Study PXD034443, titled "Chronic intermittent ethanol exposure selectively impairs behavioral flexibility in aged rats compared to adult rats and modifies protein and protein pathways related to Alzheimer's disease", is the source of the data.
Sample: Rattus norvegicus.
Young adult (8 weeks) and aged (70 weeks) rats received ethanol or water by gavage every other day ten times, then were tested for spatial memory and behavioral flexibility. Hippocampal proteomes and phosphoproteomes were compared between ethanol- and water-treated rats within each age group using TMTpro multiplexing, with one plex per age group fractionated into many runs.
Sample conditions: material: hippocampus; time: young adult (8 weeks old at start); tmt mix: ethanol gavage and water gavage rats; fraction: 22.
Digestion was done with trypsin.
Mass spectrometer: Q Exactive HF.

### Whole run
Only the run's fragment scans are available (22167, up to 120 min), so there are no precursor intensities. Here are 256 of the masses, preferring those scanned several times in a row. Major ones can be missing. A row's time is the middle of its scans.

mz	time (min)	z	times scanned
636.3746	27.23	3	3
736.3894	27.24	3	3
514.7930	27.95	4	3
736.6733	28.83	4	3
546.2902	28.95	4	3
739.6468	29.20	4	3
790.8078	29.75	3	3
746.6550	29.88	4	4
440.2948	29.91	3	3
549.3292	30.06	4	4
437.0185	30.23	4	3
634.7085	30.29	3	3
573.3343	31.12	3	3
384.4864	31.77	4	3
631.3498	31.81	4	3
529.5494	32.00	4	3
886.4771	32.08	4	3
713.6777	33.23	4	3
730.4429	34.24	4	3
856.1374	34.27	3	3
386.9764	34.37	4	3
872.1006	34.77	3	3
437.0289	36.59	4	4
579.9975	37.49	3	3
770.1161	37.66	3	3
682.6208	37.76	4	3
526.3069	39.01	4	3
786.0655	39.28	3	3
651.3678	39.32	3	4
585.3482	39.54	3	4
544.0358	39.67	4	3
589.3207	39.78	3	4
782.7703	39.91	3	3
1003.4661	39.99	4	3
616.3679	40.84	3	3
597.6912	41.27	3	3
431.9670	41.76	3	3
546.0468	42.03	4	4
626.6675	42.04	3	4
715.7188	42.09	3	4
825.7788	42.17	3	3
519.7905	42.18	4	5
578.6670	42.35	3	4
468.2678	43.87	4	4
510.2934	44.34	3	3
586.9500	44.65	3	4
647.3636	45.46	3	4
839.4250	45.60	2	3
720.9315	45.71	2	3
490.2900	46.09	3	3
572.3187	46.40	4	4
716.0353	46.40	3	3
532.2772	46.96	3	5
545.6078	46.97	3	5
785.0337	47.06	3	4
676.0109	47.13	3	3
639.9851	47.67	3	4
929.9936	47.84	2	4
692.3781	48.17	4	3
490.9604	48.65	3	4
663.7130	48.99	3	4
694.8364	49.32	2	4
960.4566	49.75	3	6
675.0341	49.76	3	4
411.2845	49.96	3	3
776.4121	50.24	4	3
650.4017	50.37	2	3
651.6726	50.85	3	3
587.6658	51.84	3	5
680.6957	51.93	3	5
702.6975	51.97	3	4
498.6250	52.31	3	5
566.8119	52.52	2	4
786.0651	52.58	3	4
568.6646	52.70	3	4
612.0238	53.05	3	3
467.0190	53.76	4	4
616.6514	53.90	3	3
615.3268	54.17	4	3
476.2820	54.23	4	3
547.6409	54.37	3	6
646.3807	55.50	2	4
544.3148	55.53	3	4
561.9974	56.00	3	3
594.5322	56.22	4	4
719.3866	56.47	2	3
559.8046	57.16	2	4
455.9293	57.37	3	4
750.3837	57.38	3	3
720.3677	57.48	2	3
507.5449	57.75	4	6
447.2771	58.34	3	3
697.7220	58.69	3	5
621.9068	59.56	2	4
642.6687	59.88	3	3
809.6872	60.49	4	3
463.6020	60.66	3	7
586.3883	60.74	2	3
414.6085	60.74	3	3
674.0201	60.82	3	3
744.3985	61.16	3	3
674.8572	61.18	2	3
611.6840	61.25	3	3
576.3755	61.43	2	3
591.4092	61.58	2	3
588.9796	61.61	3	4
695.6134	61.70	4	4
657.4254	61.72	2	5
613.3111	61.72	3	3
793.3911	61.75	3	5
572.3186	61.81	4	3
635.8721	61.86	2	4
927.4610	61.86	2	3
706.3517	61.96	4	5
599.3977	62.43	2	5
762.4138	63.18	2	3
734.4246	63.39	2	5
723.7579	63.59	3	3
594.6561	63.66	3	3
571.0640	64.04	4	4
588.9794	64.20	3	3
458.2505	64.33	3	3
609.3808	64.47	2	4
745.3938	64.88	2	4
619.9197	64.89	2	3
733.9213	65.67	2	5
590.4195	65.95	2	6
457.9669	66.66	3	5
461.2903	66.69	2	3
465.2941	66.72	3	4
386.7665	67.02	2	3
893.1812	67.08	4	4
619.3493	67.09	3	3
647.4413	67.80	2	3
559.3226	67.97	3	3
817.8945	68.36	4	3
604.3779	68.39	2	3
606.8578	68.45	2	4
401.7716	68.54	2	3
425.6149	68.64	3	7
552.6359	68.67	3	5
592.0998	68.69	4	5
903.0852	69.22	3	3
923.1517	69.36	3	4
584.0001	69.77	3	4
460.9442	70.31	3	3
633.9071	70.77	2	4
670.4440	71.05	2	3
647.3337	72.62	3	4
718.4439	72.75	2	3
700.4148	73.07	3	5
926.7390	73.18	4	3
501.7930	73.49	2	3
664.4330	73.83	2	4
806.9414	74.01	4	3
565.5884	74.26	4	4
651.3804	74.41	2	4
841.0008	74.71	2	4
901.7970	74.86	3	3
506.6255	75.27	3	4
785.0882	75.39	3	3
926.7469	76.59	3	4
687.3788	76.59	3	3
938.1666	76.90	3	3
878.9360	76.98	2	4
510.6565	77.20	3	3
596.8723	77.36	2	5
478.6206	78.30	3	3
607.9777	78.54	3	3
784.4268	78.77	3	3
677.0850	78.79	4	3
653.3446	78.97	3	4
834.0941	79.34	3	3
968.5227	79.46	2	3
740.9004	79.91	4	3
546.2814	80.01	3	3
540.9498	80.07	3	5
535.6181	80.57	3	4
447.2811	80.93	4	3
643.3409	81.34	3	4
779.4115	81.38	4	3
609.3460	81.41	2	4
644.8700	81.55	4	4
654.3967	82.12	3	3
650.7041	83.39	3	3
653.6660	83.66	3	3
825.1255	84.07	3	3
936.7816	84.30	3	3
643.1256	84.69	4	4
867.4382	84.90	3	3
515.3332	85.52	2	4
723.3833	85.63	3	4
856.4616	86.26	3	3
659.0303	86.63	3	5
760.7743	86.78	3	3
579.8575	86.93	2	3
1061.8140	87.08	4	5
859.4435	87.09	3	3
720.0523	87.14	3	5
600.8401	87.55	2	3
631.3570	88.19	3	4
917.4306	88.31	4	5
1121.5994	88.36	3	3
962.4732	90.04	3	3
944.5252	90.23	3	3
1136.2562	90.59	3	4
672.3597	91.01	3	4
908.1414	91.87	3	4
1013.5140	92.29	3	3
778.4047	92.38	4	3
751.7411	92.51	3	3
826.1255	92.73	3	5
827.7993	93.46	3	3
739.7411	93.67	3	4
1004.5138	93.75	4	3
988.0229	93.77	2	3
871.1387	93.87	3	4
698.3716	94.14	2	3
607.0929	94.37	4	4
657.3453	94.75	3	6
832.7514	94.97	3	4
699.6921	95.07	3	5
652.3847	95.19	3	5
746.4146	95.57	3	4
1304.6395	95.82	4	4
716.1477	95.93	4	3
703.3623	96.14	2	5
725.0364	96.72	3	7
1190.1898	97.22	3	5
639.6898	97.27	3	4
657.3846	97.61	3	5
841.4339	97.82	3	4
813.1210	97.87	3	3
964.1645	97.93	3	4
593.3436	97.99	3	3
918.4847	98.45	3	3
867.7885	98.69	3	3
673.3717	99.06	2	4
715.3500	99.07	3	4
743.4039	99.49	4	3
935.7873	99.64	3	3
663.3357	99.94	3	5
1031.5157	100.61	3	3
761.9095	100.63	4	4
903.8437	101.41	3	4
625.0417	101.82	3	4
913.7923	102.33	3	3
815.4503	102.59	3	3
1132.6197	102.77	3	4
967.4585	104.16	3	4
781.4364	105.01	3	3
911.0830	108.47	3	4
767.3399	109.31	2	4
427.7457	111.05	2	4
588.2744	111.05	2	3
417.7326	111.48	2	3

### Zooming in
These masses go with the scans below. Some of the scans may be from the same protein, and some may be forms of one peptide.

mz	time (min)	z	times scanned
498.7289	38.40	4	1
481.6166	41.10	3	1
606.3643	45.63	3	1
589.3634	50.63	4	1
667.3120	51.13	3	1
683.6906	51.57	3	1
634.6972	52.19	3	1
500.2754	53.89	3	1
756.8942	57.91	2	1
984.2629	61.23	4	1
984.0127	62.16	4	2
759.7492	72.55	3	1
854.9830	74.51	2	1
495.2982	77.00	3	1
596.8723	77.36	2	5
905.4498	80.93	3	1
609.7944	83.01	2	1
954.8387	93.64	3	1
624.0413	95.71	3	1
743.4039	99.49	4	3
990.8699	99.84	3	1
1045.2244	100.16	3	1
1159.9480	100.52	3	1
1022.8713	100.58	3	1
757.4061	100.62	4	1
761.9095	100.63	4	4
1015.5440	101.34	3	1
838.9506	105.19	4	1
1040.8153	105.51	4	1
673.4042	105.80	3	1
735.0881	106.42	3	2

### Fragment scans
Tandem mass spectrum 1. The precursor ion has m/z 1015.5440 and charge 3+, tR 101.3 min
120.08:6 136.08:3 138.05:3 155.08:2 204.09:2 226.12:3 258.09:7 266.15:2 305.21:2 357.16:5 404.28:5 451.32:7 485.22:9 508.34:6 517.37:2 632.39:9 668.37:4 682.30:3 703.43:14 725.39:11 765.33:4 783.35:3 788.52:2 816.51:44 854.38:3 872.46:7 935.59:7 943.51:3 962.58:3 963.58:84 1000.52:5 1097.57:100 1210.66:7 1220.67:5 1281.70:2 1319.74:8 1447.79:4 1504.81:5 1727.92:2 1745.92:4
Explained peaks: immonium F at 120.08 | internal PG at 155.08 | internal PGA at 226.12 | internal PC[Carbamidomethyl] at 258.09 | whole tag at 305.21 | internal PC[Carbamidomethyl]V at 357.16 | b(1) at 404.28 | y(1) at 451.32 | internal PC[Carbamidomethyl]VQ at 485.22 | y(2) at 508.34 | b(2) at 517.37 | b(3) at 632.39 | y(3) at 668.37 | b(4) at 703.43 | y(4) at 725.39 | a(5) at 788.52 | b(5) at 816.51 | y(5) at 872.46 | a(6) at 935.59 | y(6) at 943.51 | b(6) at 963.58 | y(7) at 1000.52 | y(8) at 1097.57 | y(9) at 1210.66 | b(8) at 1220.67 | y(10) at 1281.70 | b(9) at 1319.74 | b(10) at 1447.79 | b(11) at 1504.81 | b(14)-H2O at 1745.92
Peptide: [TMTpro]-VLDALFPC[Carbamidomethyl]VQGGTTAIPGAFGC[Carbamidomethyl]GK[TMTpro] (0.99)
Protein: V-type proton ATPase catalytic subunit A (Atp6v1a, A0A1W2Q641)

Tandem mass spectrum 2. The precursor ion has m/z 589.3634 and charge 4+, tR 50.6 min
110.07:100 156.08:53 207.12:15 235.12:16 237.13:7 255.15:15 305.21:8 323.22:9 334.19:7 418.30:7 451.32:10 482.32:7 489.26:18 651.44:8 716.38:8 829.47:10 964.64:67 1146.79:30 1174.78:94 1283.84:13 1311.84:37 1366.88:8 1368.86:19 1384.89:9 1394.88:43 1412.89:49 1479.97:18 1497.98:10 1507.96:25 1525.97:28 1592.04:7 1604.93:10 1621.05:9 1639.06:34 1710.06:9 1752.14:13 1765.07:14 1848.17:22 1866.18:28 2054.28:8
Explained peaks: immonium H at 110.07 | y(1) at 156.08 | internal PH-CO at 207.12 | internal PH at 235.12 | y(2)-H2O at 237.13 | y(2) at 255.15 | whole tag at 305.21 | internal PHV at 334.19 | b(1) at 418.30 | y(4) at 489.26 | y(6) at 716.38 | y(7) at 829.47 | b(3) at 964.64 | a(5) at 1146.79 | b(5) at 1174.78 | a(6) at 1283.84 | b(6) at 1311.84 | a(7) at 1384.89 | b(7)-H2O at 1394.88 | b(7) at 1412.89 | a(8) at 1497.98 | b(8)-H2O at 1507.96 | b(8) at 1525.97 | b(9)-H2O at 1621.05 | b(9) at 1639.06 | b(10) at 1752.14 | b(11)-H2O at 1848.17 | b(11) at 1866.18
Peptide: [TMTpro]-INK[TMTpro]PIHTIILNPHVH (0.99)
Protein: Calcium/calmodulin-dependent protein kinase type II subunit delta (Camk2d, P15791)

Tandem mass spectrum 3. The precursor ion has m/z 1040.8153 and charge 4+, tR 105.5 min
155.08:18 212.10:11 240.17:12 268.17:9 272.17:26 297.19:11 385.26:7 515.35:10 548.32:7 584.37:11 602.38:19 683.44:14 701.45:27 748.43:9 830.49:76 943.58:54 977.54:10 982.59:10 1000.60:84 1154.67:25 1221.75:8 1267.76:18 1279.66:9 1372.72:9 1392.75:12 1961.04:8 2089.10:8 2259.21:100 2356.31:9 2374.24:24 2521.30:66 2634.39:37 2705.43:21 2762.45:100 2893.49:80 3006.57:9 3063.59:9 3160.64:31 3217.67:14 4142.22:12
Explained peaks: internal GP at 155.08 | internal GPG at 212.10 | internal LGP at 268.17 | y(2) at 272.17 | y(3) at 385.26 | b(2) at 515.35 | y(4) at 548.32 | b(3)-H2O at 584.37 | b(3) at 602.38 | b(4)-H2O at 683.44 | b(4) at 701.45 | y(6) at 748.43 | b(5) at 830.49 | b(6) at 943.58 | y(8) at 977.54 | b(7)-H2O at 982.59 | b(7) at 1000.60 | b(9) at 1154.67 | b(10) at 1267.76 | y(11) at 1279.66 | y(25)-H2O++ at 1372.72 | y(12) at 1392.75 | y(17) at 1961.04 | y(18) at 2089.10 | y(20) at 2259.21 | b(20) at 2356.31 | y(21) at 2374.24 | y(22) at 2521.30 | y(23) at 2634.39 | y(24) at 2705.43 | y(25) at 2762.45 | y(26) at 2893.49 | y(27) at 3006.57 | y(28) at 3063.59 | y(29) at 3160.64 | y(30) at 3217.67
Peptide: [TMTpro]-PLSVELGPGIMGAIFDGIQRPLSDISSQTQSIYIPR (0.98)
Protein: V-type proton ATPase catalytic subunit A (Atp6v1a, A0A1W2Q641)

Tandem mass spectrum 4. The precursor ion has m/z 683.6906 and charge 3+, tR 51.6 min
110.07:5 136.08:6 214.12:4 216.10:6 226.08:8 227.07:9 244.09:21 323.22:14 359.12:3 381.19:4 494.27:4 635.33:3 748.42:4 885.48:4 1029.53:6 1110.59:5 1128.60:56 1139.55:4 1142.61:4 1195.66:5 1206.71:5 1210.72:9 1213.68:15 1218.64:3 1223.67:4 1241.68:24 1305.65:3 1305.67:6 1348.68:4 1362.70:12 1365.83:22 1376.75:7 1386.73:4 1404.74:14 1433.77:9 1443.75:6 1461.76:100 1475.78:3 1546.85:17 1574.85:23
Explained peaks: immonium H at 110.07 | immonium Y at 136.08 | internal VN at 214.12 | internal TGG at 216.10 | y(2)-H2O at 244.09 | y(3)-NH3 at 359.12 | b(15)-H2O++ at 885.48 | b(9)-H2O at 1110.59 | b(9) at 1128.60 | a(10) at 1213.68 | b(10)-H2O at 1223.67 | b(10) at 1241.68 | a(11) at 1376.75 | b(11)-H2O at 1386.73 | b(11) at 1404.74 | a(12) at 1433.77 | b(12)-H2O at 1443.75 | b(12) at 1461.76 | a(13) at 1546.85 | b(13) at 1574.85
Peptide: [TMTpro]-VGSHITGGDIYGIVNEN (0.75); alternatively none of these (0.25)
Protein: V-type proton ATPase catalytic subunit A (Atp6v1a, A0A1W2Q641), if the peptide is right

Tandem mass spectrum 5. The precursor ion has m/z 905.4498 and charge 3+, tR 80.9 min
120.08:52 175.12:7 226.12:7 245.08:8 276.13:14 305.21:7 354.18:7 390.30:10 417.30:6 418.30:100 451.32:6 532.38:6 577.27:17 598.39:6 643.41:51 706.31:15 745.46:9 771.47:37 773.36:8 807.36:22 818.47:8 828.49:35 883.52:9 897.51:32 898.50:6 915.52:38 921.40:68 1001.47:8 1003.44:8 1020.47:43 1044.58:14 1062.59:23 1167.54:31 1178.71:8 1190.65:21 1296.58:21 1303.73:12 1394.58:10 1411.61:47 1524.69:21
Explained peaks: immonium F at 120.08 | y(1) at 175.12 | internal PQ at 226.12 | internal DE at 245.08 | internal FQ at 276.13 | whole tag at 305.21 | internal PQQ at 354.18 | a(1) at 390.30 | b(1) at 418.30 | y(5) at 577.27 | b(3) at 643.41 | y(6) at 706.31 | b(4) at 771.47 | y(7) at 807.36 | b(5) at 828.49 | b(6)-H2O at 897.51 | b(6)-NH3 at 898.50 | b(6) at 915.52 | y(8) at 921.40 | y(9)-NH3 at 1003.44 | y(9) at 1020.47 | b(7)-H2O at 1044.58 | b(7) at 1062.59 | y(10) at 1167.54 | b(8) at 1190.65 | y(11) at 1296.58 | b(9) at 1303.73 | y(12)-NH3 at 1394.58 | y(12) at 1411.61 | y(13) at 1524.69
Peptide: [TMTpro]-LPQQGSFQIDEFVNTENNSSR (0.99)
Protein: Jouberin (Ahi1, Q6DTM3)

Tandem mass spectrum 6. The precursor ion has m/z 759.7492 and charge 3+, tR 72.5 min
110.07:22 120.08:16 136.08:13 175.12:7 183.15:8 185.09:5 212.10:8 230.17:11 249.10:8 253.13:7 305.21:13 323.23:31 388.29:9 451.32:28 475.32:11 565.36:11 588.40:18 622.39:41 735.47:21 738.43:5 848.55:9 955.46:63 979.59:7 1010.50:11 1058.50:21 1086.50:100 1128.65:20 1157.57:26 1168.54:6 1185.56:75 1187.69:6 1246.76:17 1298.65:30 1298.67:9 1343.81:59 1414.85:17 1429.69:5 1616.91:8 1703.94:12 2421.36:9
Explained peaks: immonium H at 110.07 | whole tag at 305.21 | y(1) at 451.32 | y(2) at 565.36 | y(3) at 622.39 | y(4) at 735.47 | y(5) at 848.55 | b(6) at 955.46 | y(6) at 979.59 | a(7) at 1058.50 | b(7) at 1086.50 | a(8) at 1157.57 | b(8)-NH3 at 1168.54 | b(8) at 1185.56 | b(9) at 1298.65 | b(10) at 1429.69
Peptide: [TMTpro]-QHSN[Ammonia-loss]SNMVIMLIGNK[TMTpro] (0.30); alternatively [TMTpro]-QHSNSN[Ammonia-loss]MVIMLIGNK[TMTpro] (0.30); alternatively [TMTpro]-Q[Ammonia-loss]HSNSNMVIMLIGNK[TMTpro] (0.15); alternatively none of these (0.25)
The fragments leave the site open.
Protein: Ras-related protein Rab-2A (Rab2a, P05712), if the peptide is right

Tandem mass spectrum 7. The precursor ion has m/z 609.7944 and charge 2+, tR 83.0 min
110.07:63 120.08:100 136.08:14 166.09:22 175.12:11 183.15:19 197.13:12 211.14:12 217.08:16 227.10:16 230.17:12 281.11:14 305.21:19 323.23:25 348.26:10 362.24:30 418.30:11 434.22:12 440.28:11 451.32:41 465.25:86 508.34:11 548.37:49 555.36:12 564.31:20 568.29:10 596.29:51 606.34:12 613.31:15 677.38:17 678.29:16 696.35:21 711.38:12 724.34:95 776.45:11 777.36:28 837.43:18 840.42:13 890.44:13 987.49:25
Explained peaks: immonium F at 120.08 | y(1) at 166.09 | internal TD at 217.08 | y(2) at 281.11 | whole tag at 305.21 | b(1) at 465.25 | a(2) at 568.29 | b(2) at 596.29 | a(3) at 696.35 | b(3) at 724.34 | b(4) at 837.43
Peptide: [TMTpro]-C[Carbamidomethyl]MQLTDF (0.98)
Protein: Large ribosomal subunit protein eL14 (Rpl14, Q63507)

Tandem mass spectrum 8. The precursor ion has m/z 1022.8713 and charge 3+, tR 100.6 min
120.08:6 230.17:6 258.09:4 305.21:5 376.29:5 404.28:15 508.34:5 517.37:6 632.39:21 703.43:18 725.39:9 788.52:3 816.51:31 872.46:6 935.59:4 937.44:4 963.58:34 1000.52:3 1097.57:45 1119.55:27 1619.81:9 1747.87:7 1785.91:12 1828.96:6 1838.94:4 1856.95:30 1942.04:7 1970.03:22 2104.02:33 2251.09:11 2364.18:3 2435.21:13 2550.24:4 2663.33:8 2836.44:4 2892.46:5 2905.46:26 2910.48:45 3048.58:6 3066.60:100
Explained peaks: no assignments
Peptide: unknown

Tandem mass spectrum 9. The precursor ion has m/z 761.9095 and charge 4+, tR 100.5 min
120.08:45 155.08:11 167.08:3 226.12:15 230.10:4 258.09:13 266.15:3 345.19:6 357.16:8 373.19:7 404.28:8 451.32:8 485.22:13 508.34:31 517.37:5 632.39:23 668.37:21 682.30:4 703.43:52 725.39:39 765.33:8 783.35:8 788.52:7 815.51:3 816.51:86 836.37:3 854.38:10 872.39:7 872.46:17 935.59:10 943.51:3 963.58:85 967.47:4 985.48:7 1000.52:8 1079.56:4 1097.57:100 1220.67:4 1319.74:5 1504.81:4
The same neutral mass as scan 1, in a different charge state. Shared peaks include scan 1's y(1), y(2), y(3), y(4), y(5), y(6), y(7) and y(8).
Explained peaks: immonium F at 120.08 | internal PG at 155.08 | internal PGA at 226.12 | internal PC[Carbamidomethyl]-CO at 230.10 | internal PC[Carbamidomethyl] at 258.09 | internal PC[Carbamidomethyl]V at 357.16 | internal PGAF at 373.19 | b(1) at 404.28 | y(1) at 451.32 | internal PC[Carbamidomethyl]VQ at 485.22 | y(2) at 508.34 | b(2) at 517.37 | b(3) at 632.39 | y(3) at 668.37 | b(4) at 703.43 | y(4) at 725.39 | a(5) at 788.52 | b(5) at 816.51 | y(5) at 872.46 | a(6) at 935.59 | y(6) at 943.51 | b(6) at 963.58 | y(7) at 1000.52 | y(8) at 1097.57 | b(8) at 1220.67 | b(9) at 1319.74 | b(11) at 1504.81
Peptide: [TMTpro]-VLDALFPC[Carbamidomethyl]VQGGTTAIPGAFGC[Carbamidomethyl]GK[TMTpro] (0.99)
Protein: V-type proton ATPase catalytic subunit A (Atp6v1a, A0A1W2Q641)

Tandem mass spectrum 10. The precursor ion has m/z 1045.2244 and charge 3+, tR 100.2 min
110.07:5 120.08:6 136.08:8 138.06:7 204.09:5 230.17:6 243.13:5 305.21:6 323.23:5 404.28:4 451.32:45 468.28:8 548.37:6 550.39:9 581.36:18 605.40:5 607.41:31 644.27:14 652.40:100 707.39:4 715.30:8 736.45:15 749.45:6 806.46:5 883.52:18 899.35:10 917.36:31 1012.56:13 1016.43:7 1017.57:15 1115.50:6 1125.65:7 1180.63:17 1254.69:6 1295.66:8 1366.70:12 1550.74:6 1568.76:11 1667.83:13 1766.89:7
Explained peaks: immonium F at 120.08 | immonium Y at 136.08 | internal LE at 243.13 | whole tag at 305.21 | y(1) at 451.32 | b(1) at 468.28 | y(2) at 550.39 | b(2) at 581.36 | y(3) at 607.41 | internal PPGNYD at 644.27 | b(3) at 652.40 | y(4) at 736.45 | b(4) at 749.45 | y(5) at 883.52 | y(6) at 1012.56 | b(7) at 1017.57 | y(7) at 1125.65 | b(8) at 1180.63 | y(8) at 1254.69 | b(9) at 1295.66 | b(10) at 1366.70 | b(12)-H2O at 1550.74 | b(12) at 1568.76 | b(13) at 1667.83 | b(14) at 1766.89
Peptide: [TMTpro]-YIAPPGNYDASDVVLELEFEGVK[TMTpro] (0.99)
Protein: V-type proton ATPase catalytic subunit A (Atp6v1a, A0A1W2Q641)

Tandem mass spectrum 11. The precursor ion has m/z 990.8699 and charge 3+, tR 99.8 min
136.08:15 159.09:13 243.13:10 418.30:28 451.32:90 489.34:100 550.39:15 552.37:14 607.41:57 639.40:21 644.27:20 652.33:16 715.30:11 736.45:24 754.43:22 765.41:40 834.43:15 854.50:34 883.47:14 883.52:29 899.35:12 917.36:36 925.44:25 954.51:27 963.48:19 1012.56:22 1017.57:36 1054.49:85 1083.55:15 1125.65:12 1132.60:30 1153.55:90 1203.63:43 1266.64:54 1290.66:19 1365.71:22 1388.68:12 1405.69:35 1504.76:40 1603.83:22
Against scan 10, the neutral mass is about 163.06 Da lighter. Recurring here: scan 10's y(1), y(2), y(3), y(4), y(5), y(6) and y(7). Shifted by that mass: that scan's b(2) to 418.30 (b(1) here), b(3) to 489.34 (b(2) here), b(7) to 854.50 (b(6) here), b(8) to 1017.57 (b(7) here), b(9) to 1132.60 (b(8) here).
Explained peaks: immonium Y at 136.08 | internal LE at 243.13 | b(1) at 418.30 | y(1) at 451.32 | b(2) at 489.34 | y(2) at 550.39 | y(3) at 607.41 | internal PPGNYD at 644.27 | y(4) at 736.45 | b(6) at 854.50 | y(5) at 883.52 | y(6) at 1012.56 | b(7) at 1017.57 | y(7) at 1125.65 | b(8) at 1132.60 | b(9) at 1203.63 | b(10) at 1290.66 | b(11)-NH3 at 1388.68 | b(11) at 1405.69 | b(12) at 1504.76 | b(13) at 1603.83
Peptide: [TMTpro]-IAPPGNYDASDVVLELEFEGVK[TMTpro] (0.99)
Protein: V-type proton ATPase catalytic subunit A (Atp6v1a, A0A1W2Q641)

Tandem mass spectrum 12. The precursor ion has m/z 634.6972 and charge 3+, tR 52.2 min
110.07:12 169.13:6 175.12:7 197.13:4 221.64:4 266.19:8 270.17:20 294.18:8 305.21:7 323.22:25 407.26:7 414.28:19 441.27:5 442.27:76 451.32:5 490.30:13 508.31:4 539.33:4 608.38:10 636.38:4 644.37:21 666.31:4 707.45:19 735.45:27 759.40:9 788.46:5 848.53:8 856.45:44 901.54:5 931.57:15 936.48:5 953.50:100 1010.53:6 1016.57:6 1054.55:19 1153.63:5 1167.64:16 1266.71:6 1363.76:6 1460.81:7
Explained peaks: immonium H at 110.07 | internal PV-CO at 169.13 | y(1) at 175.12 | internal PV at 197.13 | b(1)++ at 221.64 | b(2)++ at 270.17 | internal PPV at 294.18 | whole tag at 305.21 | internal PPVL at 407.26 | a(1) at 414.28 | b(1) at 442.27 | internal PPVLT at 508.31 | b(2) at 539.33 | a(3) at 608.38 | b(3) at 636.38 | y(5) at 644.37 | internal PPDQEV at 666.31 | a(4) at 707.45 | b(4) at 735.45 | y(6) at 759.40 | b(5) at 848.53 | y(7) at 856.45 | b(6)-H2O at 931.57 | y(8)-NH3 at 936.48 | y(8) at 953.50 | y(9) at 1054.55 | y(10) at 1167.64 | y(11) at 1266.71 | y(12) at 1363.76 | y(13) at 1460.81
Peptide: [TMTpro]-HPPVLTPPDQEVIR (0.99)
Protein: Protein kinase C (Prkcb, A0A8I5ZQS9)

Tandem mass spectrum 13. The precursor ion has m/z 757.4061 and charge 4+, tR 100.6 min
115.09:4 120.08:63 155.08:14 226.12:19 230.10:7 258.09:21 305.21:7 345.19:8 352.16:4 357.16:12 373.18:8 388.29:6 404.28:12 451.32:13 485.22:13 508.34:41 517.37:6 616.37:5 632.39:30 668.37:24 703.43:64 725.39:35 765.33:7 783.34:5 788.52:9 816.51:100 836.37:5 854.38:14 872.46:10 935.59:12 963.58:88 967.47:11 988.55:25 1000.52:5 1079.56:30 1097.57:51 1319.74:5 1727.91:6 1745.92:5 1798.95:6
Explained peaks: immonium F at 120.08 | internal T[Dehydrated]A at 155.08 | internal PGA at 226.12 | internal PC[Carbamidomethyl]-CO at 230.10 | internal PC[Carbamidomethyl] at 258.09 | whole tag at 305.21 | internal PC[Carbamidomethyl]V at 357.16 | internal PGAF at 373.18 | b(1) at 404.28 | y(1) at 451.32 | internal PC[Carbamidomethyl]VQ at 485.22 | y(2) at 508.34 | b(2) at 517.37 | b(3) at 632.39 | y(3) at 668.37 | b(4) at 703.43 | y(4) at 725.39 | a(5) at 788.52 | b(5) at 816.51 | y(5) at 872.46 | a(6) at 935.59 | b(6) at 963.58 | y(7) at 1000.52 | y(8) at 1097.57 | b(9) at 1319.74 | b(14)-H2O at 1727.91 | b(14) at 1745.92 | b(15)-H2O at 1798.95
Peptide: [TMTpro]-VLDALFPC[Carbamidomethyl]VQGGTT[Dehydrated]AIPGAFGC[Carbamidomethyl]GK[TMTpro] (0.45); alternatively [TMTpro]-VLDALFPC[Carbamidomethyl]VQGGT[Dehydrated]TAIPGAFGC[Carbamidomethyl]GK[TMTpro] (0.45); alternatively none of these (0.10)
The fragments leave the site open.
Protein: V-type proton ATPase catalytic subunit A (Atp6v1a, A0A1W2Q641)

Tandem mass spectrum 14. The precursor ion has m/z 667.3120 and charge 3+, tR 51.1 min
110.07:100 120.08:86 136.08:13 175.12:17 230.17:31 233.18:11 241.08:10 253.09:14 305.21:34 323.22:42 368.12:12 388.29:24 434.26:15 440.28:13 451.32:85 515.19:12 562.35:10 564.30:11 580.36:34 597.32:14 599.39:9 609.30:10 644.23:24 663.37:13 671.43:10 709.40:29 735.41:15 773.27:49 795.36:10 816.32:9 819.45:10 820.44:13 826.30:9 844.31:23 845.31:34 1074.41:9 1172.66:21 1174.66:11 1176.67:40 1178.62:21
Explained peaks: no assignments
Peptide: none found

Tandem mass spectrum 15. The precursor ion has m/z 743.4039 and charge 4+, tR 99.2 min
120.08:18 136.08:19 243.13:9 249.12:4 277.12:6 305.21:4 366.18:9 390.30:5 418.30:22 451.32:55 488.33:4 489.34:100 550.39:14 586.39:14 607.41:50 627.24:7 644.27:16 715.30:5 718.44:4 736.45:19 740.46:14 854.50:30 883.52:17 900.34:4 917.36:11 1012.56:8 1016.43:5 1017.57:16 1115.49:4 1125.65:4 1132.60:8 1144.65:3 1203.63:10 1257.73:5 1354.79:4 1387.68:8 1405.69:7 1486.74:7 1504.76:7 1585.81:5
The same neutral mass as scan 11, in a different charge state. Recurring here: that scan's b(12), y(1), y(2), y(3), y(4), y(5), y(6) and y(7).
Explained peaks: immonium F at 120.08 | immonium Y at 136.08 | internal LE at 243.13 | internal EF-CO at 249.12 | internal EF at 277.12 | whole tag at 305.21 | internal PPGN at 366.18 | a(1) at 390.30 | b(1) at 418.30 | y(1) at 451.32 | b(2) at 489.34 | y(2) at 550.39 | b(3) at 586.39 | y(3) at 607.41 | internal PPGNYD at 644.27 | y(4)-H2O at 718.44 | y(4) at 736.45 | b(5) at 740.46 | b(6) at 854.50 | y(5) at 883.52 | y(6) at 1012.56 | b(7) at 1017.57 | y(7) at 1125.65 | b(8) at 1132.60 | b(9) at 1203.63 | b(11)-H2O at 1387.68 | b(11) at 1405.69 | b(12)-H2O at 1486.74 | b(12) at 1504.76 | b(13)-H2O at 1585.81
Peptide: [TMTpro]-IAPPGNYDASDVVLELEFEGVK[TMTpro] (0.99)
Protein: V-type proton ATPase catalytic subunit A (Atp6v1a, A0A1W2Q641)

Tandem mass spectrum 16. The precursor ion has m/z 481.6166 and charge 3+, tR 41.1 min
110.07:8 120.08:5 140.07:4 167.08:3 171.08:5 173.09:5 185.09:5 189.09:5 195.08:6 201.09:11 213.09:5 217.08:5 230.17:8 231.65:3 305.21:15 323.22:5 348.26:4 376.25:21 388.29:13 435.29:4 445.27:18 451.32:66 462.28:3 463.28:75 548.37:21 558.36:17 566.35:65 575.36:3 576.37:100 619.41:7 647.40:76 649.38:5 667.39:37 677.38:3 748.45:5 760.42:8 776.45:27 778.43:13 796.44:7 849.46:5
Explained peaks: internal AE-CO at 173.09 | internal TD-CO at 189.09 | internal AE at 201.09 | internal TD at 217.08 | whole tag at 305.21 | a(1) at 348.26 | b(1) at 376.25 | a(2) at 435.29 | b(2)-H2O at 445.27 | y(1) at 451.32 | b(2) at 463.28 | a(3) at 548.37 | b(3)-H2O at 558.36 | y(2) at 566.35 | b(3) at 576.37 | a(4) at 619.41 | b(4) at 647.40 | y(3)-H2O at 649.38 | y(3) at 667.39 | a(5) at 748.45 | b(5) at 776.45 | y(4)-H2O at 778.43 | y(4) at 796.44 | y(5)-H2O at 849.46
Peptide: [TMTpro]-ASLAETDK[TMTpro] (0.99)
Protein: V-type proton ATPase catalytic subunit A (Atp6v1a, A0A1W2Q641)

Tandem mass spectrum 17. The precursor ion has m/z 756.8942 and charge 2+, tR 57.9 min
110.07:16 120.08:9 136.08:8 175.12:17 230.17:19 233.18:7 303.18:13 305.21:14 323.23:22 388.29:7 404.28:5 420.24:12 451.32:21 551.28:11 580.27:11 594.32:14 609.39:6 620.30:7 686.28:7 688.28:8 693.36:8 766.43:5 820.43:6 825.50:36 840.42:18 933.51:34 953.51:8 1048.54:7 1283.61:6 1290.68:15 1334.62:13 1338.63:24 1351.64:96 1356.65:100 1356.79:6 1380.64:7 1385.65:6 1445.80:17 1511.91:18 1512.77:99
Explained peaks: immonium F at 120.08 | y(1) at 175.12 | y(3) at 303.18 | whole tag at 305.21 | b(2) at 580.27 | b(3) at 693.36 | y(7) at 820.43 | b(4) at 840.42 | y(8) at 933.51 | b(5) at 953.51 | y(9) at 1048.54 | precursor at 1512.77
Peptide: [TMTpro]-C[Carbamidomethyl]DLFIQEGAR (0.99)
Protein: Cytokine-like nuclear factor N-PAC (Glyr1, Q5RKH0)

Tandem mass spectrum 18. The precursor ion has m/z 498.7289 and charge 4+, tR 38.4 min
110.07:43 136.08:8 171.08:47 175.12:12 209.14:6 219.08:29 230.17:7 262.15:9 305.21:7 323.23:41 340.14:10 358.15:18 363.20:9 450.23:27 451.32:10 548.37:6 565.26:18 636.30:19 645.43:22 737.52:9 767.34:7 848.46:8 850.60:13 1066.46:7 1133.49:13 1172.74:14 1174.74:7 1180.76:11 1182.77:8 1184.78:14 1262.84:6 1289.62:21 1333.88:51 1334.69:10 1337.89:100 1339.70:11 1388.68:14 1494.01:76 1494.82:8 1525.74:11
Explained peaks: immonium H at 110.07 | immonium Y at 136.08 | y(1) at 175.12 | y(2) at 262.15 | whole tag at 305.21 | internal GYH at 358.15 | y(3) at 363.20 | y(4) at 450.23 | y(5) at 565.26 | y(6) at 636.30 | y(7) at 767.34 | y(10)-H2O at 1066.46
Peptide: [TMTpro]-DMGYHVSMMADSTSR (0.99)
Protein: V-type proton ATPase catalytic subunit A (Atp6v1a, A0A1W2Q641)

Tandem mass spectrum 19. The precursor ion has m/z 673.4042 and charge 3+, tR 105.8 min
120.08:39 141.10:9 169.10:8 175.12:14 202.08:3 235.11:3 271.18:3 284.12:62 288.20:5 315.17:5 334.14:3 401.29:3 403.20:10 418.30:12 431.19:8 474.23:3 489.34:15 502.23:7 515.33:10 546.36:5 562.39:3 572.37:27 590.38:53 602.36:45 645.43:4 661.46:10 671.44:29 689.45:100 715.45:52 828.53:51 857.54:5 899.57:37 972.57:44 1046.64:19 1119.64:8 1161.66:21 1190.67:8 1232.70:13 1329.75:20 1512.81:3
Explained peaks: immonium F at 120.08 | internal PA-CO at 141.10 | internal PA at 169.10 | y(1) at 175.12 | internal SN at 202.08 | y(2)-NH3 at 271.18 | internal PAD at 284.12 | y(2) at 288.20 | internal LSN at 315.17 | internal ADF at 334.14 | y(3) at 401.29 | b(1) at 418.30 | internal PADF at 431.19 | b(2) at 489.34 | internal PADFA at 502.23 | y(4) at 515.33 | a(3) at 562.39 | b(3)-H2O at 572.37 | b(3) at 590.38 | y(5) at 602.36 | a(4) at 661.46 | b(4)-H2O at 671.44 | b(4) at 689.45 | y(6) at 715.45 | y(7) at 828.53 | b(6) at 857.54 | y(8) at 899.57 | b(7) at 972.57 | y(9) at 1046.64 | b(8) at 1119.64 | y(10) at 1161.66 | b(9) at 1190.67 | y(11) at 1232.70 | y(12) at 1329.75
Peptide: [TMTpro]-LATVPADFALLSNLLR (0.99)
Protein: Leucine rich repeat containing 40 (Lrrc40, A0A8I6GL58)

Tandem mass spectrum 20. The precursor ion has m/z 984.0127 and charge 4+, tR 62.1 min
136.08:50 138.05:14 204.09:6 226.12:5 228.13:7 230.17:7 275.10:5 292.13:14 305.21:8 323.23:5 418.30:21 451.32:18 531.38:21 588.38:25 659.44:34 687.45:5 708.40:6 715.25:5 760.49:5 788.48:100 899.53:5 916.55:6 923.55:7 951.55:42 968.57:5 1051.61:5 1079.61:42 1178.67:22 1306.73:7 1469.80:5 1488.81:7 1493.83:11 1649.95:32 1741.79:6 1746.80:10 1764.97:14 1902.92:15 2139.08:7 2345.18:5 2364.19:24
Explained peaks: immonium Y at 136.08 | internal PQ at 226.12 | internal QV at 228.13 | internal YQ at 292.13 | whole tag at 305.21 | b(1) at 418.30 | y(1) at 451.32 | b(2) at 531.38 | y(2) at 588.38 | b(3) at 659.44 | y(3) at 687.45 | a(4) at 760.49 | b(4) at 788.48 | y(5)-NH3 at 899.53 | y(5) at 916.55 | a(5) at 923.55 | b(5) at 951.55 | a(6) at 1051.61 | b(6) at 1079.61 | b(7) at 1178.67 | b(8) at 1306.73 | b(9) at 1469.80 | y(16)-H2O at 2345.18
Peptide: [TMTpro]-ILQEYQVQYTPQGDSDDGK[TMTpro]ENQTVHK[TMTpro] (0.98)
Protein: Glutaminase kidney isoform, mitochondrial (Gls, P13264)

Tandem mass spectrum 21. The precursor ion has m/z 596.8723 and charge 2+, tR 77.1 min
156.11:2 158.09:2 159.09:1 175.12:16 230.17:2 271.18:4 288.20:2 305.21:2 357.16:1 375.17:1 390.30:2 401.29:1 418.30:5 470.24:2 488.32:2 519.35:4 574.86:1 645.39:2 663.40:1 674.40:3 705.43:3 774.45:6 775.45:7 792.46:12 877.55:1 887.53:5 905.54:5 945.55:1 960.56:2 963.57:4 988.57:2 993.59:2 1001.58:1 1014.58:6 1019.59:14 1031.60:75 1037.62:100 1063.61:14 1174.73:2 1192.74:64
Explained peaks: y(1)-NH3 at 158.09 | immonium W at 159.09 | y(1) at 175.12 | y(2)-NH3 at 271.18 | y(2) at 288.20 | whole tag at 305.21 | internal TWS-H2O at 357.16 | internal TWS at 375.17 | a(1) at 390.30 | y(3) at 401.29 | b(1) at 418.30 | y(4) at 488.32 | b(2) at 519.35 | y(5) at 674.40 | b(3) at 705.43 | b(4)-H2O at 774.45 | y(6) at 775.45 | b(4) at 792.46 | a(5) at 877.55 | b(5)-H2O at 887.53 | b(5) at 905.54 | precursor at 1192.74
Peptide: [TMTpro]-ITWSIIR (0.99)
Protein: V-type proton ATPase catalytic subunit A (Atp6v1a, A0A1W2Q641)

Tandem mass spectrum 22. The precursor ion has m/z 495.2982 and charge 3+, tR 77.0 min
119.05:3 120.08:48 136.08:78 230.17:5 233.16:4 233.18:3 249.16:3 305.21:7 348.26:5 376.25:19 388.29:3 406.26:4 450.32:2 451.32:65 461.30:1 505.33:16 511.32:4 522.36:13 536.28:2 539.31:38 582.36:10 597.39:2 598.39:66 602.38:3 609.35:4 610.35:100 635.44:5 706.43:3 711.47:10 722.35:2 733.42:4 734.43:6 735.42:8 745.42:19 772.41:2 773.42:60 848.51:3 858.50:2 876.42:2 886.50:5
Explained peaks: immonium F at 120.08 | immonium Y at 136.08 | whole tag at 305.21 | a(1) at 348.26 | b(1) at 376.25 | y(1) at 451.32 | a(2) at 511.32 | b(2) at 539.31 | a(3) at 582.36 | y(2) at 598.39 | b(3) at 610.35 | y(3) at 711.47 | a(4) at 745.42 | b(4) at 773.42 | a(5) at 858.50 | b(5) at 886.50
Peptide: [TMTpro]-AYAYLFK[TMTpro] (0.99)
Protein: Ras-related protein Rab-2A (Rab2a, P05712)

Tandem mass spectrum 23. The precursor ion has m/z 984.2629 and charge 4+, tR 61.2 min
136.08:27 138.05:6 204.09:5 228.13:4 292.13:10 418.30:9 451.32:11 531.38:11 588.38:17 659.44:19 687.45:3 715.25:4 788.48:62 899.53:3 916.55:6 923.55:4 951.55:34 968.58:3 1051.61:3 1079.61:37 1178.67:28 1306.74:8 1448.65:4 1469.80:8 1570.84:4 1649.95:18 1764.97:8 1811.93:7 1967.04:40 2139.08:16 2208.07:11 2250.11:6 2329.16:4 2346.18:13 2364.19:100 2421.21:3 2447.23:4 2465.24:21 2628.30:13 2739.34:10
Against scan 20, this peptide measures about 1.00 Da heavier. The peaks in common include scan 20's b(6), b(7), b(8), b(9), y(1), y(2), y(3) and y(5).
Explained peaks: immonium Y at 136.08 | internal QV at 228.13 | internal YQ at 292.13 | b(1) at 418.30 | y(1) at 451.32 | b(2) at 531.38 | y(2) at 588.38 | b(3) at 659.44 | y(3) at 687.45 | b(4) at 788.48 | y(5)-NH3 at 899.53 | y(5) at 916.55 | a(5) at 923.55 | b(5) at 951.55 | a(6) at 1051.61 | b(6) at 1079.61 | b(7) at 1178.67 | b(8) at 1306.74 | b(9) at 1469.80 | b(10) at 1570.84 | y(9) at 1649.95 | y(10) at 1764.97 | y(12) at 1967.04 | y(14) at 2139.08 | y(15)-NH3 at 2250.11 | y(16)-H2O at 2346.18 | y(16) at 2364.19 | y(17)-H2O at 2447.23 | y(17) at 2465.24 | y(18) at 2628.30 | y(19)-NH3 at 2739.34
Peptide: [TMTpro]-ILQEYQVQYTPQGDSDDGK[TMTpro]EN[Deamidated]QTVHK[TMTpro] (0.90)
Protein: Glutaminase kidney isoform, mitochondrial (Gls, P13264)

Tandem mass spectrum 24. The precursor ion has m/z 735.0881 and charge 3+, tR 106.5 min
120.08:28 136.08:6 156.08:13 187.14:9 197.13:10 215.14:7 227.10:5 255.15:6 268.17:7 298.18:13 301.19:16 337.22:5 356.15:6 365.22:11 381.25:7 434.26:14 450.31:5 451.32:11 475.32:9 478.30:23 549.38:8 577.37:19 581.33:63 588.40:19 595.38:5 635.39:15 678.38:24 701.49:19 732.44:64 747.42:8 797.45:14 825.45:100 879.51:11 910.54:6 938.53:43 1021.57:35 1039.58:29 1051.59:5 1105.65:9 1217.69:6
Explained peaks: immonium F at 120.08 | y(1) at 156.08 | internal LT-CO at 187.14 | internal LT-H2O at 197.13 | internal LT at 215.14 | y(2) at 255.15 | internal PGL at 268.17 | internal PPGL at 365.22 | internal PGLL at 381.25 | b(1) at 434.26 | internal PPGLL at 478.30 | internal PPGLLV at 577.37 | b(2) at 581.33 | y(6) at 635.39 | b(3) at 678.38 | y(7) at 732.44 | a(4) at 797.45 | b(4) at 825.45 | y(8) at 879.51 | a(5) at 910.54 | b(5) at 938.53 | b(6)-H2O at 1021.57 | b(6) at 1039.58 | y(10) at 1051.59
Peptide: [TMTpro]-EFPFLTLTAFPPGLLVH (0.99)
Protein: C2 calcium-dependent domain containing 5 (C2cd5, A0ABK0LND7)

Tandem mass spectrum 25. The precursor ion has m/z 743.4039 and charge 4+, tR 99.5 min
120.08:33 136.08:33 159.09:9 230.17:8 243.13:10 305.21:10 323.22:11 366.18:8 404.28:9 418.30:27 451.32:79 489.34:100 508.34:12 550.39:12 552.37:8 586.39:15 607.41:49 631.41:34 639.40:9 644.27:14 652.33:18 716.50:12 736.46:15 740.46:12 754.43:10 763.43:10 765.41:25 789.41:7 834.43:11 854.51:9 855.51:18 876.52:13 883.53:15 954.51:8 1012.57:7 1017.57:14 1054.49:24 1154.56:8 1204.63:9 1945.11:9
The same precursor as scan 15 and at about the same time. Shared peaks include scan 15's b(6), b(7), y(1), y(2), y(3), y(4), y(5) and y(6).
Explained peaks: immonium F at 120.08 | immonium Y at 136.08 | internal LE at 243.13 | whole tag at 305.21 | internal PPGN at 366.18 | b(1) at 418.30 | y(1) at 451.32 | b(2) at 489.34 | y(2) at 550.39 | b(3) at 586.39 | y(3) at 607.41 | internal PPGNYD at 644.27 | y(4) at 736.46 | b(5) at 740.46 | b(6) at 854.51 | y(5) at 883.53 | y(6) at 1012.57 | b(7) at 1017.57
Peptide: [TMTpro]-IAPPGNYDASDVVLELEFEGVK[TMTpro] (0.99)
Protein: V-type proton ATPase catalytic subunit A (Atp6v1a, A0A1W2Q641)

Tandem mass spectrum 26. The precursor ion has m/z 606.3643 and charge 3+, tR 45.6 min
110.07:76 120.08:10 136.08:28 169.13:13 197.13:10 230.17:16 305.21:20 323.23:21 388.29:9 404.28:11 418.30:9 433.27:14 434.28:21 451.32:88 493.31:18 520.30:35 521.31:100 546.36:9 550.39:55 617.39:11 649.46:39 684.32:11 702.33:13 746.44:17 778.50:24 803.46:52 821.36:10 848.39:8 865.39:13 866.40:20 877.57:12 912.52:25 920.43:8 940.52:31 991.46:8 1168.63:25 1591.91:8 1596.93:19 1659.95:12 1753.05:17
Explained peaks: immonium H at 110.07 | whole tag at 305.21 | b(1) at 404.28 | y(1) at 451.32 | b(3) at 546.36 | y(2) at 550.39 | b(4) at 617.39 | y(3) at 649.46 | b(5) at 746.44 | y(4) at 778.50 | b(6) at 803.46 | y(5) at 877.57 | a(7) at 912.52 | b(7) at 940.52 | b(9) at 1168.63
Peptide: [TMTpro]-VAAAEGHVEVVK[TMTpro] (0.99)
Protein: Glutaminase kidney isoform, mitochondrial (Gls, P13264)

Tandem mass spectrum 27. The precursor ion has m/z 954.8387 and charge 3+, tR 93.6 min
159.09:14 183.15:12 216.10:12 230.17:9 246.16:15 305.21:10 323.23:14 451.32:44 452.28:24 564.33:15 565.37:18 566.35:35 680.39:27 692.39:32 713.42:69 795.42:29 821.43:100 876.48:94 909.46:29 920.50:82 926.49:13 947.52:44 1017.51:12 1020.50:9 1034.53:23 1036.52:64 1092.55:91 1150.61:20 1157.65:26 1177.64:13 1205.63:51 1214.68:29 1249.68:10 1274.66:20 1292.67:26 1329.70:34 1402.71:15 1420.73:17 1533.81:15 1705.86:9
Explained peaks: internal SQ at 216.10 | whole tag at 305.21 | y(1) at 451.32 | b(3) at 564.33 | y(2) at 566.35 | b(4) at 692.39 | y(3) at 713.42 | b(5) at 821.43 | y(4) at 876.48 | b(6) at 920.50 | y(5) at 947.52 | b(7)-H2O at 1017.51 | b(8) at 1092.55 | y(7) at 1157.65 | a(9) at 1177.64 | b(9) at 1205.63 | y(8) at 1214.68 | b(10)-H2O at 1274.66 | b(10) at 1292.67 | y(9) at 1329.70 | b(11)-H2O at 1402.71 | b(11) at 1420.73 | b(12) at 1533.81 | b(14) at 1705.86
Peptide: [TMTpro]-GTTQEVDGLSQIDGPLAYFDK[TMTpro] (0.99)
Protein: Phospholipid-transporting ATPase (Atp11c, D3ZFC5)

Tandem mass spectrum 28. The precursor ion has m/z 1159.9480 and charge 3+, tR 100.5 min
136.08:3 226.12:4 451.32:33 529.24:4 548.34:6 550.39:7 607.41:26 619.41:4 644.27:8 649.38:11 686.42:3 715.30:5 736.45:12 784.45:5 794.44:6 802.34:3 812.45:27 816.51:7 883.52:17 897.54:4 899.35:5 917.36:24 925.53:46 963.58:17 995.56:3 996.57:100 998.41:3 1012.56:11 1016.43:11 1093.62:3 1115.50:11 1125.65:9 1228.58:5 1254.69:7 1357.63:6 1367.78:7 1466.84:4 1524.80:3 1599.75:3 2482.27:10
Relative to scan 10, this peptide measures about 344.17 Da heavier. Recurring here: that scan's y(1), y(2), y(3), y(4), y(5), y(6), y(7) and y(8). Moved by the same mass: that scan's b(1) to 812.45 (b(5) here), b(2) to 925.53 (b(6) here), b(3) to 996.57 (b(7) here), b(4) to 1093.62 (b(8) here), b(8) to 1524.80 (b(12) here).
Explained peaks: immonium Y at 136.08 | y(1) at 451.32 | internal PPGNY at 529.24 | b(3) at 548.34 | y(2) at 550.39 | y(3) at 607.41 | internal PPGNYD at 644.27 | b(4) at 649.38 | y(4) at 736.45 | a(5) at 784.45 | b(5)-H2O at 794.44 | b(5) at 812.45 | y(5) at 883.52 | a(6) at 897.54 | b(6) at 925.53 | b(7) at 996.57 | y(6) at 1012.56 | b(8) at 1093.62 | y(7) at 1125.65 | y(8) at 1254.69 | y(9) at 1367.78 | y(10) at 1466.84 | b(12) at 1524.80 | y(20) at 2482.27
Peptide: [TMTpro]-GSVTYIAPPGNYDASDVVLELEFEGVK[TMTpro] (0.99)
Protein: V-type proton ATPase catalytic subunit A (Atp6v1a, A0A1W2Q641)

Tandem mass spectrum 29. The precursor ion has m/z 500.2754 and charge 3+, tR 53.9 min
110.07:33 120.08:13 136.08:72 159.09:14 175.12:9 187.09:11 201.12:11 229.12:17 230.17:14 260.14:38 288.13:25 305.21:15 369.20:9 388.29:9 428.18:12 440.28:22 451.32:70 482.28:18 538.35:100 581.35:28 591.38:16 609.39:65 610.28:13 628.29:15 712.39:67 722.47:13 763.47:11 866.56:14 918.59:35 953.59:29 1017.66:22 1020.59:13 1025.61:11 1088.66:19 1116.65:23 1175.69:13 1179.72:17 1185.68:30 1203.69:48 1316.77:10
Explained peaks: a(2) at 201.12 | b(2) at 229.12 | whole tag at 305.21 | y(1) at 451.32 | y(2) at 538.35 | y(3)-H2O at 591.38 | y(3) at 609.39 | b(7)-H2O at 628.29 | y(4) at 722.47
Peptide: IDATSASMLASK[TMTpro] (0.90)
Protein: Protein disulfide-isomerase A4 (Pdia4, P38659)

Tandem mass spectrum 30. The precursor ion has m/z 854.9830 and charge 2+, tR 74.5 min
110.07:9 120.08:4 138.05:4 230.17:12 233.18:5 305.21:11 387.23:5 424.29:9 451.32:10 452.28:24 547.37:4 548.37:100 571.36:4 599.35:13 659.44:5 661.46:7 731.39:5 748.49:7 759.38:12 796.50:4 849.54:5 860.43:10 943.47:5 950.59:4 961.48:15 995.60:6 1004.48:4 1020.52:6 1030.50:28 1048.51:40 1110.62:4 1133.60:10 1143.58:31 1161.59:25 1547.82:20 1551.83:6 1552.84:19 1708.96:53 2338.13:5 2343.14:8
Explained peaks: immonium F at 120.08 | whole tag at 305.21 | a(1) at 424.29 | y(1) at 451.32 | b(1) at 452.28 | y(2) at 548.37 | a(2) at 571.36 | b(2) at 599.35 | y(3) at 661.46 | a(3) at 731.39 | y(4) at 748.49 | b(3) at 759.38 | y(5) at 849.54 | b(4) at 860.43 | b(5)-H2O at 943.47 | y(6) at 950.59 | b(5) at 961.48 | a(6) at 1020.52 | b(6)-H2O at 1030.50 | b(6) at 1048.51 | y(7) at 1110.62 | a(7) at 1133.60 | b(7)-H2O at 1143.58 | b(7) at 1161.59 | precursor at 1708.96
Peptide: [TMTpro]-FFC[Carbamidomethyl]TTSIPK[TMTpro] (0.99)
Protein: C2 calcium-dependent domain containing 5 (C2cd5, A0ABK0LND7)

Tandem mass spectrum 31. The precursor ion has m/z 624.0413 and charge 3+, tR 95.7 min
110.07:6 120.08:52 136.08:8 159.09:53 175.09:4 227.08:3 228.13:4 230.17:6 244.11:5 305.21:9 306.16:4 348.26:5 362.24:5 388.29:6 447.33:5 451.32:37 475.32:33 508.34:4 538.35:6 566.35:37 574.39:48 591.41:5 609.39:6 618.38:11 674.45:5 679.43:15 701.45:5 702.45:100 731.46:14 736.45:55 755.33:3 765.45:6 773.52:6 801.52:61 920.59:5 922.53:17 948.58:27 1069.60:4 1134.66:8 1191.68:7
Explained peaks: immonium F at 120.08 | immonium W at 159.09 | internal VQ at 228.13 | internal WG at 244.11 | whole tag at 305.21 | b(1) at 362.24 | a(2) at 447.33 | y(1) at 451.32 | b(2) at 475.32 | y(2) at 566.35 | b(3) at 574.39 | a(4) at 674.45 | y(3) at 679.43 | b(4) at 702.45 | y(4) at 736.45 | a(5) at 773.52 | b(5) at 801.52 | a(6) at 920.59 | y(5) at 922.53 | b(6) at 948.58 | y(6) at 1069.60 | b(7) at 1134.66 | b(8) at 1191.68
Peptide: [TMTpro]-GIVQVFWGLDK[TMTpro] (0.99)
Protein: V-type proton ATPase catalytic subunit A (Atp6v1a, A0A1W2Q641)

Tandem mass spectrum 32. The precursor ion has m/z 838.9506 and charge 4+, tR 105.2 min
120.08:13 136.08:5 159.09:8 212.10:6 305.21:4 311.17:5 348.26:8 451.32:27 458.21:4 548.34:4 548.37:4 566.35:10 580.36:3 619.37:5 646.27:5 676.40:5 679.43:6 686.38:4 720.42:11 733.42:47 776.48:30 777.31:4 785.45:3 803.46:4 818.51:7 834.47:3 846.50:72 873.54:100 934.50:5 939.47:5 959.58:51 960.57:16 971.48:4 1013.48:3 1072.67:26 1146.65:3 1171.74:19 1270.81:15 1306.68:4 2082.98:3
Explained peaks: immonium W at 159.09 | internal PN at 212.10 | whole tag at 305.21 | internal VPN at 311.17 | y(1) at 451.32 | b(3) at 548.34 | y(2) at 566.35 | b(4) at 619.37 | b(5) at 676.40 | y(3) at 679.43 | b(6) at 733.42 | y(4) at 776.48 | a(7) at 818.51 | b(7) at 846.50 | y(5) at 873.54 | b(8) at 959.58 | y(6) at 960.57 | b(9) at 1072.67 | y(7) at 1146.65 | b(10) at 1171.74 | b(11) at 1270.81 | y(8) at 1306.68 | y(15) at 2082.98
Peptide: [TMTpro]-SGVAGGILLVVPNVMGMM[Oxidation]C[Carbamidomethyl]WSPPLDK[TMTpro] (0.35); alternatively [TMTpro]-SGVAGGILLVVPNVM[Oxidation]GMMC[Carbamidomethyl]WSPPLDK[TMTpro] (0.30); alternatively [TMTpro]-SGVAGGILLVVPNVMGM[Oxidation]MC[Carbamidomethyl]WSPPLDK[TMTpro] (0.30)
The fragments leave the site open.
Protein: Glutaminase kidney isoform, mitochondrial (Gls, P13264)

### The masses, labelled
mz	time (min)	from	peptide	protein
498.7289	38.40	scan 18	[TMTpro]-DMGYHVSMMADSTSR	Atp6v1a
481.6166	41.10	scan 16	[TMTpro]-ASLAETDK[TMTpro]	Atp6v1a
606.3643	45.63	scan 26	[TMTpro]-VAAAEGHVEVVK[TMTpro]	Gls
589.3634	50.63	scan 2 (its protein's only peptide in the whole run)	[TMTpro]-INK[TMTpro]PIHTIILNPHVH	Camk2d (rests on one peptide)
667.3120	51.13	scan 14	not assigned	-
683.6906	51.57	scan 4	[TMTpro]-VGSHITGGDIYGIVNEN (uncertain)	Atp6v1a, if the peptide is right
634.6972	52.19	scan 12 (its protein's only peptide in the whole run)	[TMTpro]-HPPVLTPPDQEVIR	Prkcb (rests on one peptide)
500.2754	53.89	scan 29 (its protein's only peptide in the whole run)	IDATSASMLASK[TMTpro]	Pdia4 (rests on one peptide)
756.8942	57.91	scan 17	[TMTpro]-C[Carbamidomethyl]DLFIQEGAR	Glyr1
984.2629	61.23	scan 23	[TMTpro]-ILQEYQVQYTPQGDSDDGK[TMTpro]EN[Deamidated]QTVHK[TMTpro]	Gls
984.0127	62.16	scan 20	[TMTpro]-ILQEYQVQYTPQGDSDDGK[TMTpro]ENQTVHK[TMTpro]	Gls
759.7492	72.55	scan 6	[TMTpro]-QHSN[Ammonia-loss]SNMVIMLIGNK[TMTpro] (only a guess)	Rab2a, if the peptide is right
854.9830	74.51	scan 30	[TMTpro]-FFC[Carbamidomethyl]TTSIPK[TMTpro]	C2cd5
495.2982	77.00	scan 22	[TMTpro]-AYAYLFK[TMTpro]	Rab2a
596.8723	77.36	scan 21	[TMTpro]-ITWSIIR	Atp6v1a
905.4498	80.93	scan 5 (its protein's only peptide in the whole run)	[TMTpro]-LPQQGSFQIDEFVNTENNSSR	Ahi1 (rests on one peptide)
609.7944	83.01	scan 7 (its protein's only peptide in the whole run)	[TMTpro]-C[Carbamidomethyl]MQLTDF	Rpl14 (rests on one peptide)
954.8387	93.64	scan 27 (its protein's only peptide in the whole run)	[TMTpro]-GTTQEVDGLSQIDGPLAYFDK[TMTpro]	Atp11c (rests on one peptide)
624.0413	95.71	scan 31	[TMTpro]-GIVQVFWGLDK[TMTpro]	Atp6v1a
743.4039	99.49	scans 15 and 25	[TMTpro]-IAPPGNYDASDVVLELEFEGVK[TMTpro]	Atp6v1a
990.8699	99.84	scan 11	[TMTpro]-IAPPGNYDASDVVLELEFEGVK[TMTpro]	Atp6v1a
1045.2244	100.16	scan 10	[TMTpro]-YIAPPGNYDASDVVLELEFEGVK[TMTpro]	Atp6v1a
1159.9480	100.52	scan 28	[TMTpro]-GSVTYIAPPGNYDASDVVLELEFEGVK[TMTpro]	Atp6v1a
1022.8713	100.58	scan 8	not assigned	-
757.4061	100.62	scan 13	[TMTpro]-VLDALFPC[Carbamidomethyl]VQGGTT[Dehydrated]AIPGAFGC[Carbamidomethyl]GK[TMTpro] (site uncertain)	Atp6v1a
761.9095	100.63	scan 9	[TMTpro]-VLDALFPC[Carbamidomethyl]VQGGTTAIPGAFGC[Carbamidomethyl]GK[TMTpro]	Atp6v1a
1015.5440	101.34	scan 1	[TMTpro]-VLDALFPC[Carbamidomethyl]VQGGTTAIPGAFGC[Carbamidomethyl]GK[TMTpro]	Atp6v1a
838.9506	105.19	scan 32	[TMTpro]-SGVAGGILLVVPNVMGMM[Oxidation]C[Carbamidomethyl]WSPPLDK[TMTpro] (site uncertain)	Gls
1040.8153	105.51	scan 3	[TMTpro]-PLSVELGPGIMGAIFDGIQRPLSDISSQTQSIYIPR	Atp6v1a
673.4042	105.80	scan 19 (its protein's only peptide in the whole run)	[TMTpro]-LATVPADFALLSNLLR	Lrrc40 (rests on one peptide)
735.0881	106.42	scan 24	[TMTpro]-EFPFLTLTAFPPGLLVH	C2cd5

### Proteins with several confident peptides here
- Scans 1, 3, 9, 10, 11, 13, 15, 16, 18, 21, 25, 28 and 31: 9 peptides of V-type proton ATPase catalytic subunit A (Atp6v1a, A0A1W2Q641). These scans cover residues 131-166, 220-246, 279-302, 385-399, 473-483, 545-552 and 611-617 of its 663 residues. Scan 4 may belong here too.
- Scans 20, 23, 26 and 32: 3 peptides of Glutaminase kidney isoform, mitochondrial (Gls, P13264). These scans cover residues 487-512, 597-608 and 643-668 of its 674 residues.
- Scans 24 and 30: 2 peptides of C2 calcium-dependent domain containing 5 (C2cd5, A0ABK0LND7). These scans cover residues 146-154 and 409-425 of its 1111 residues.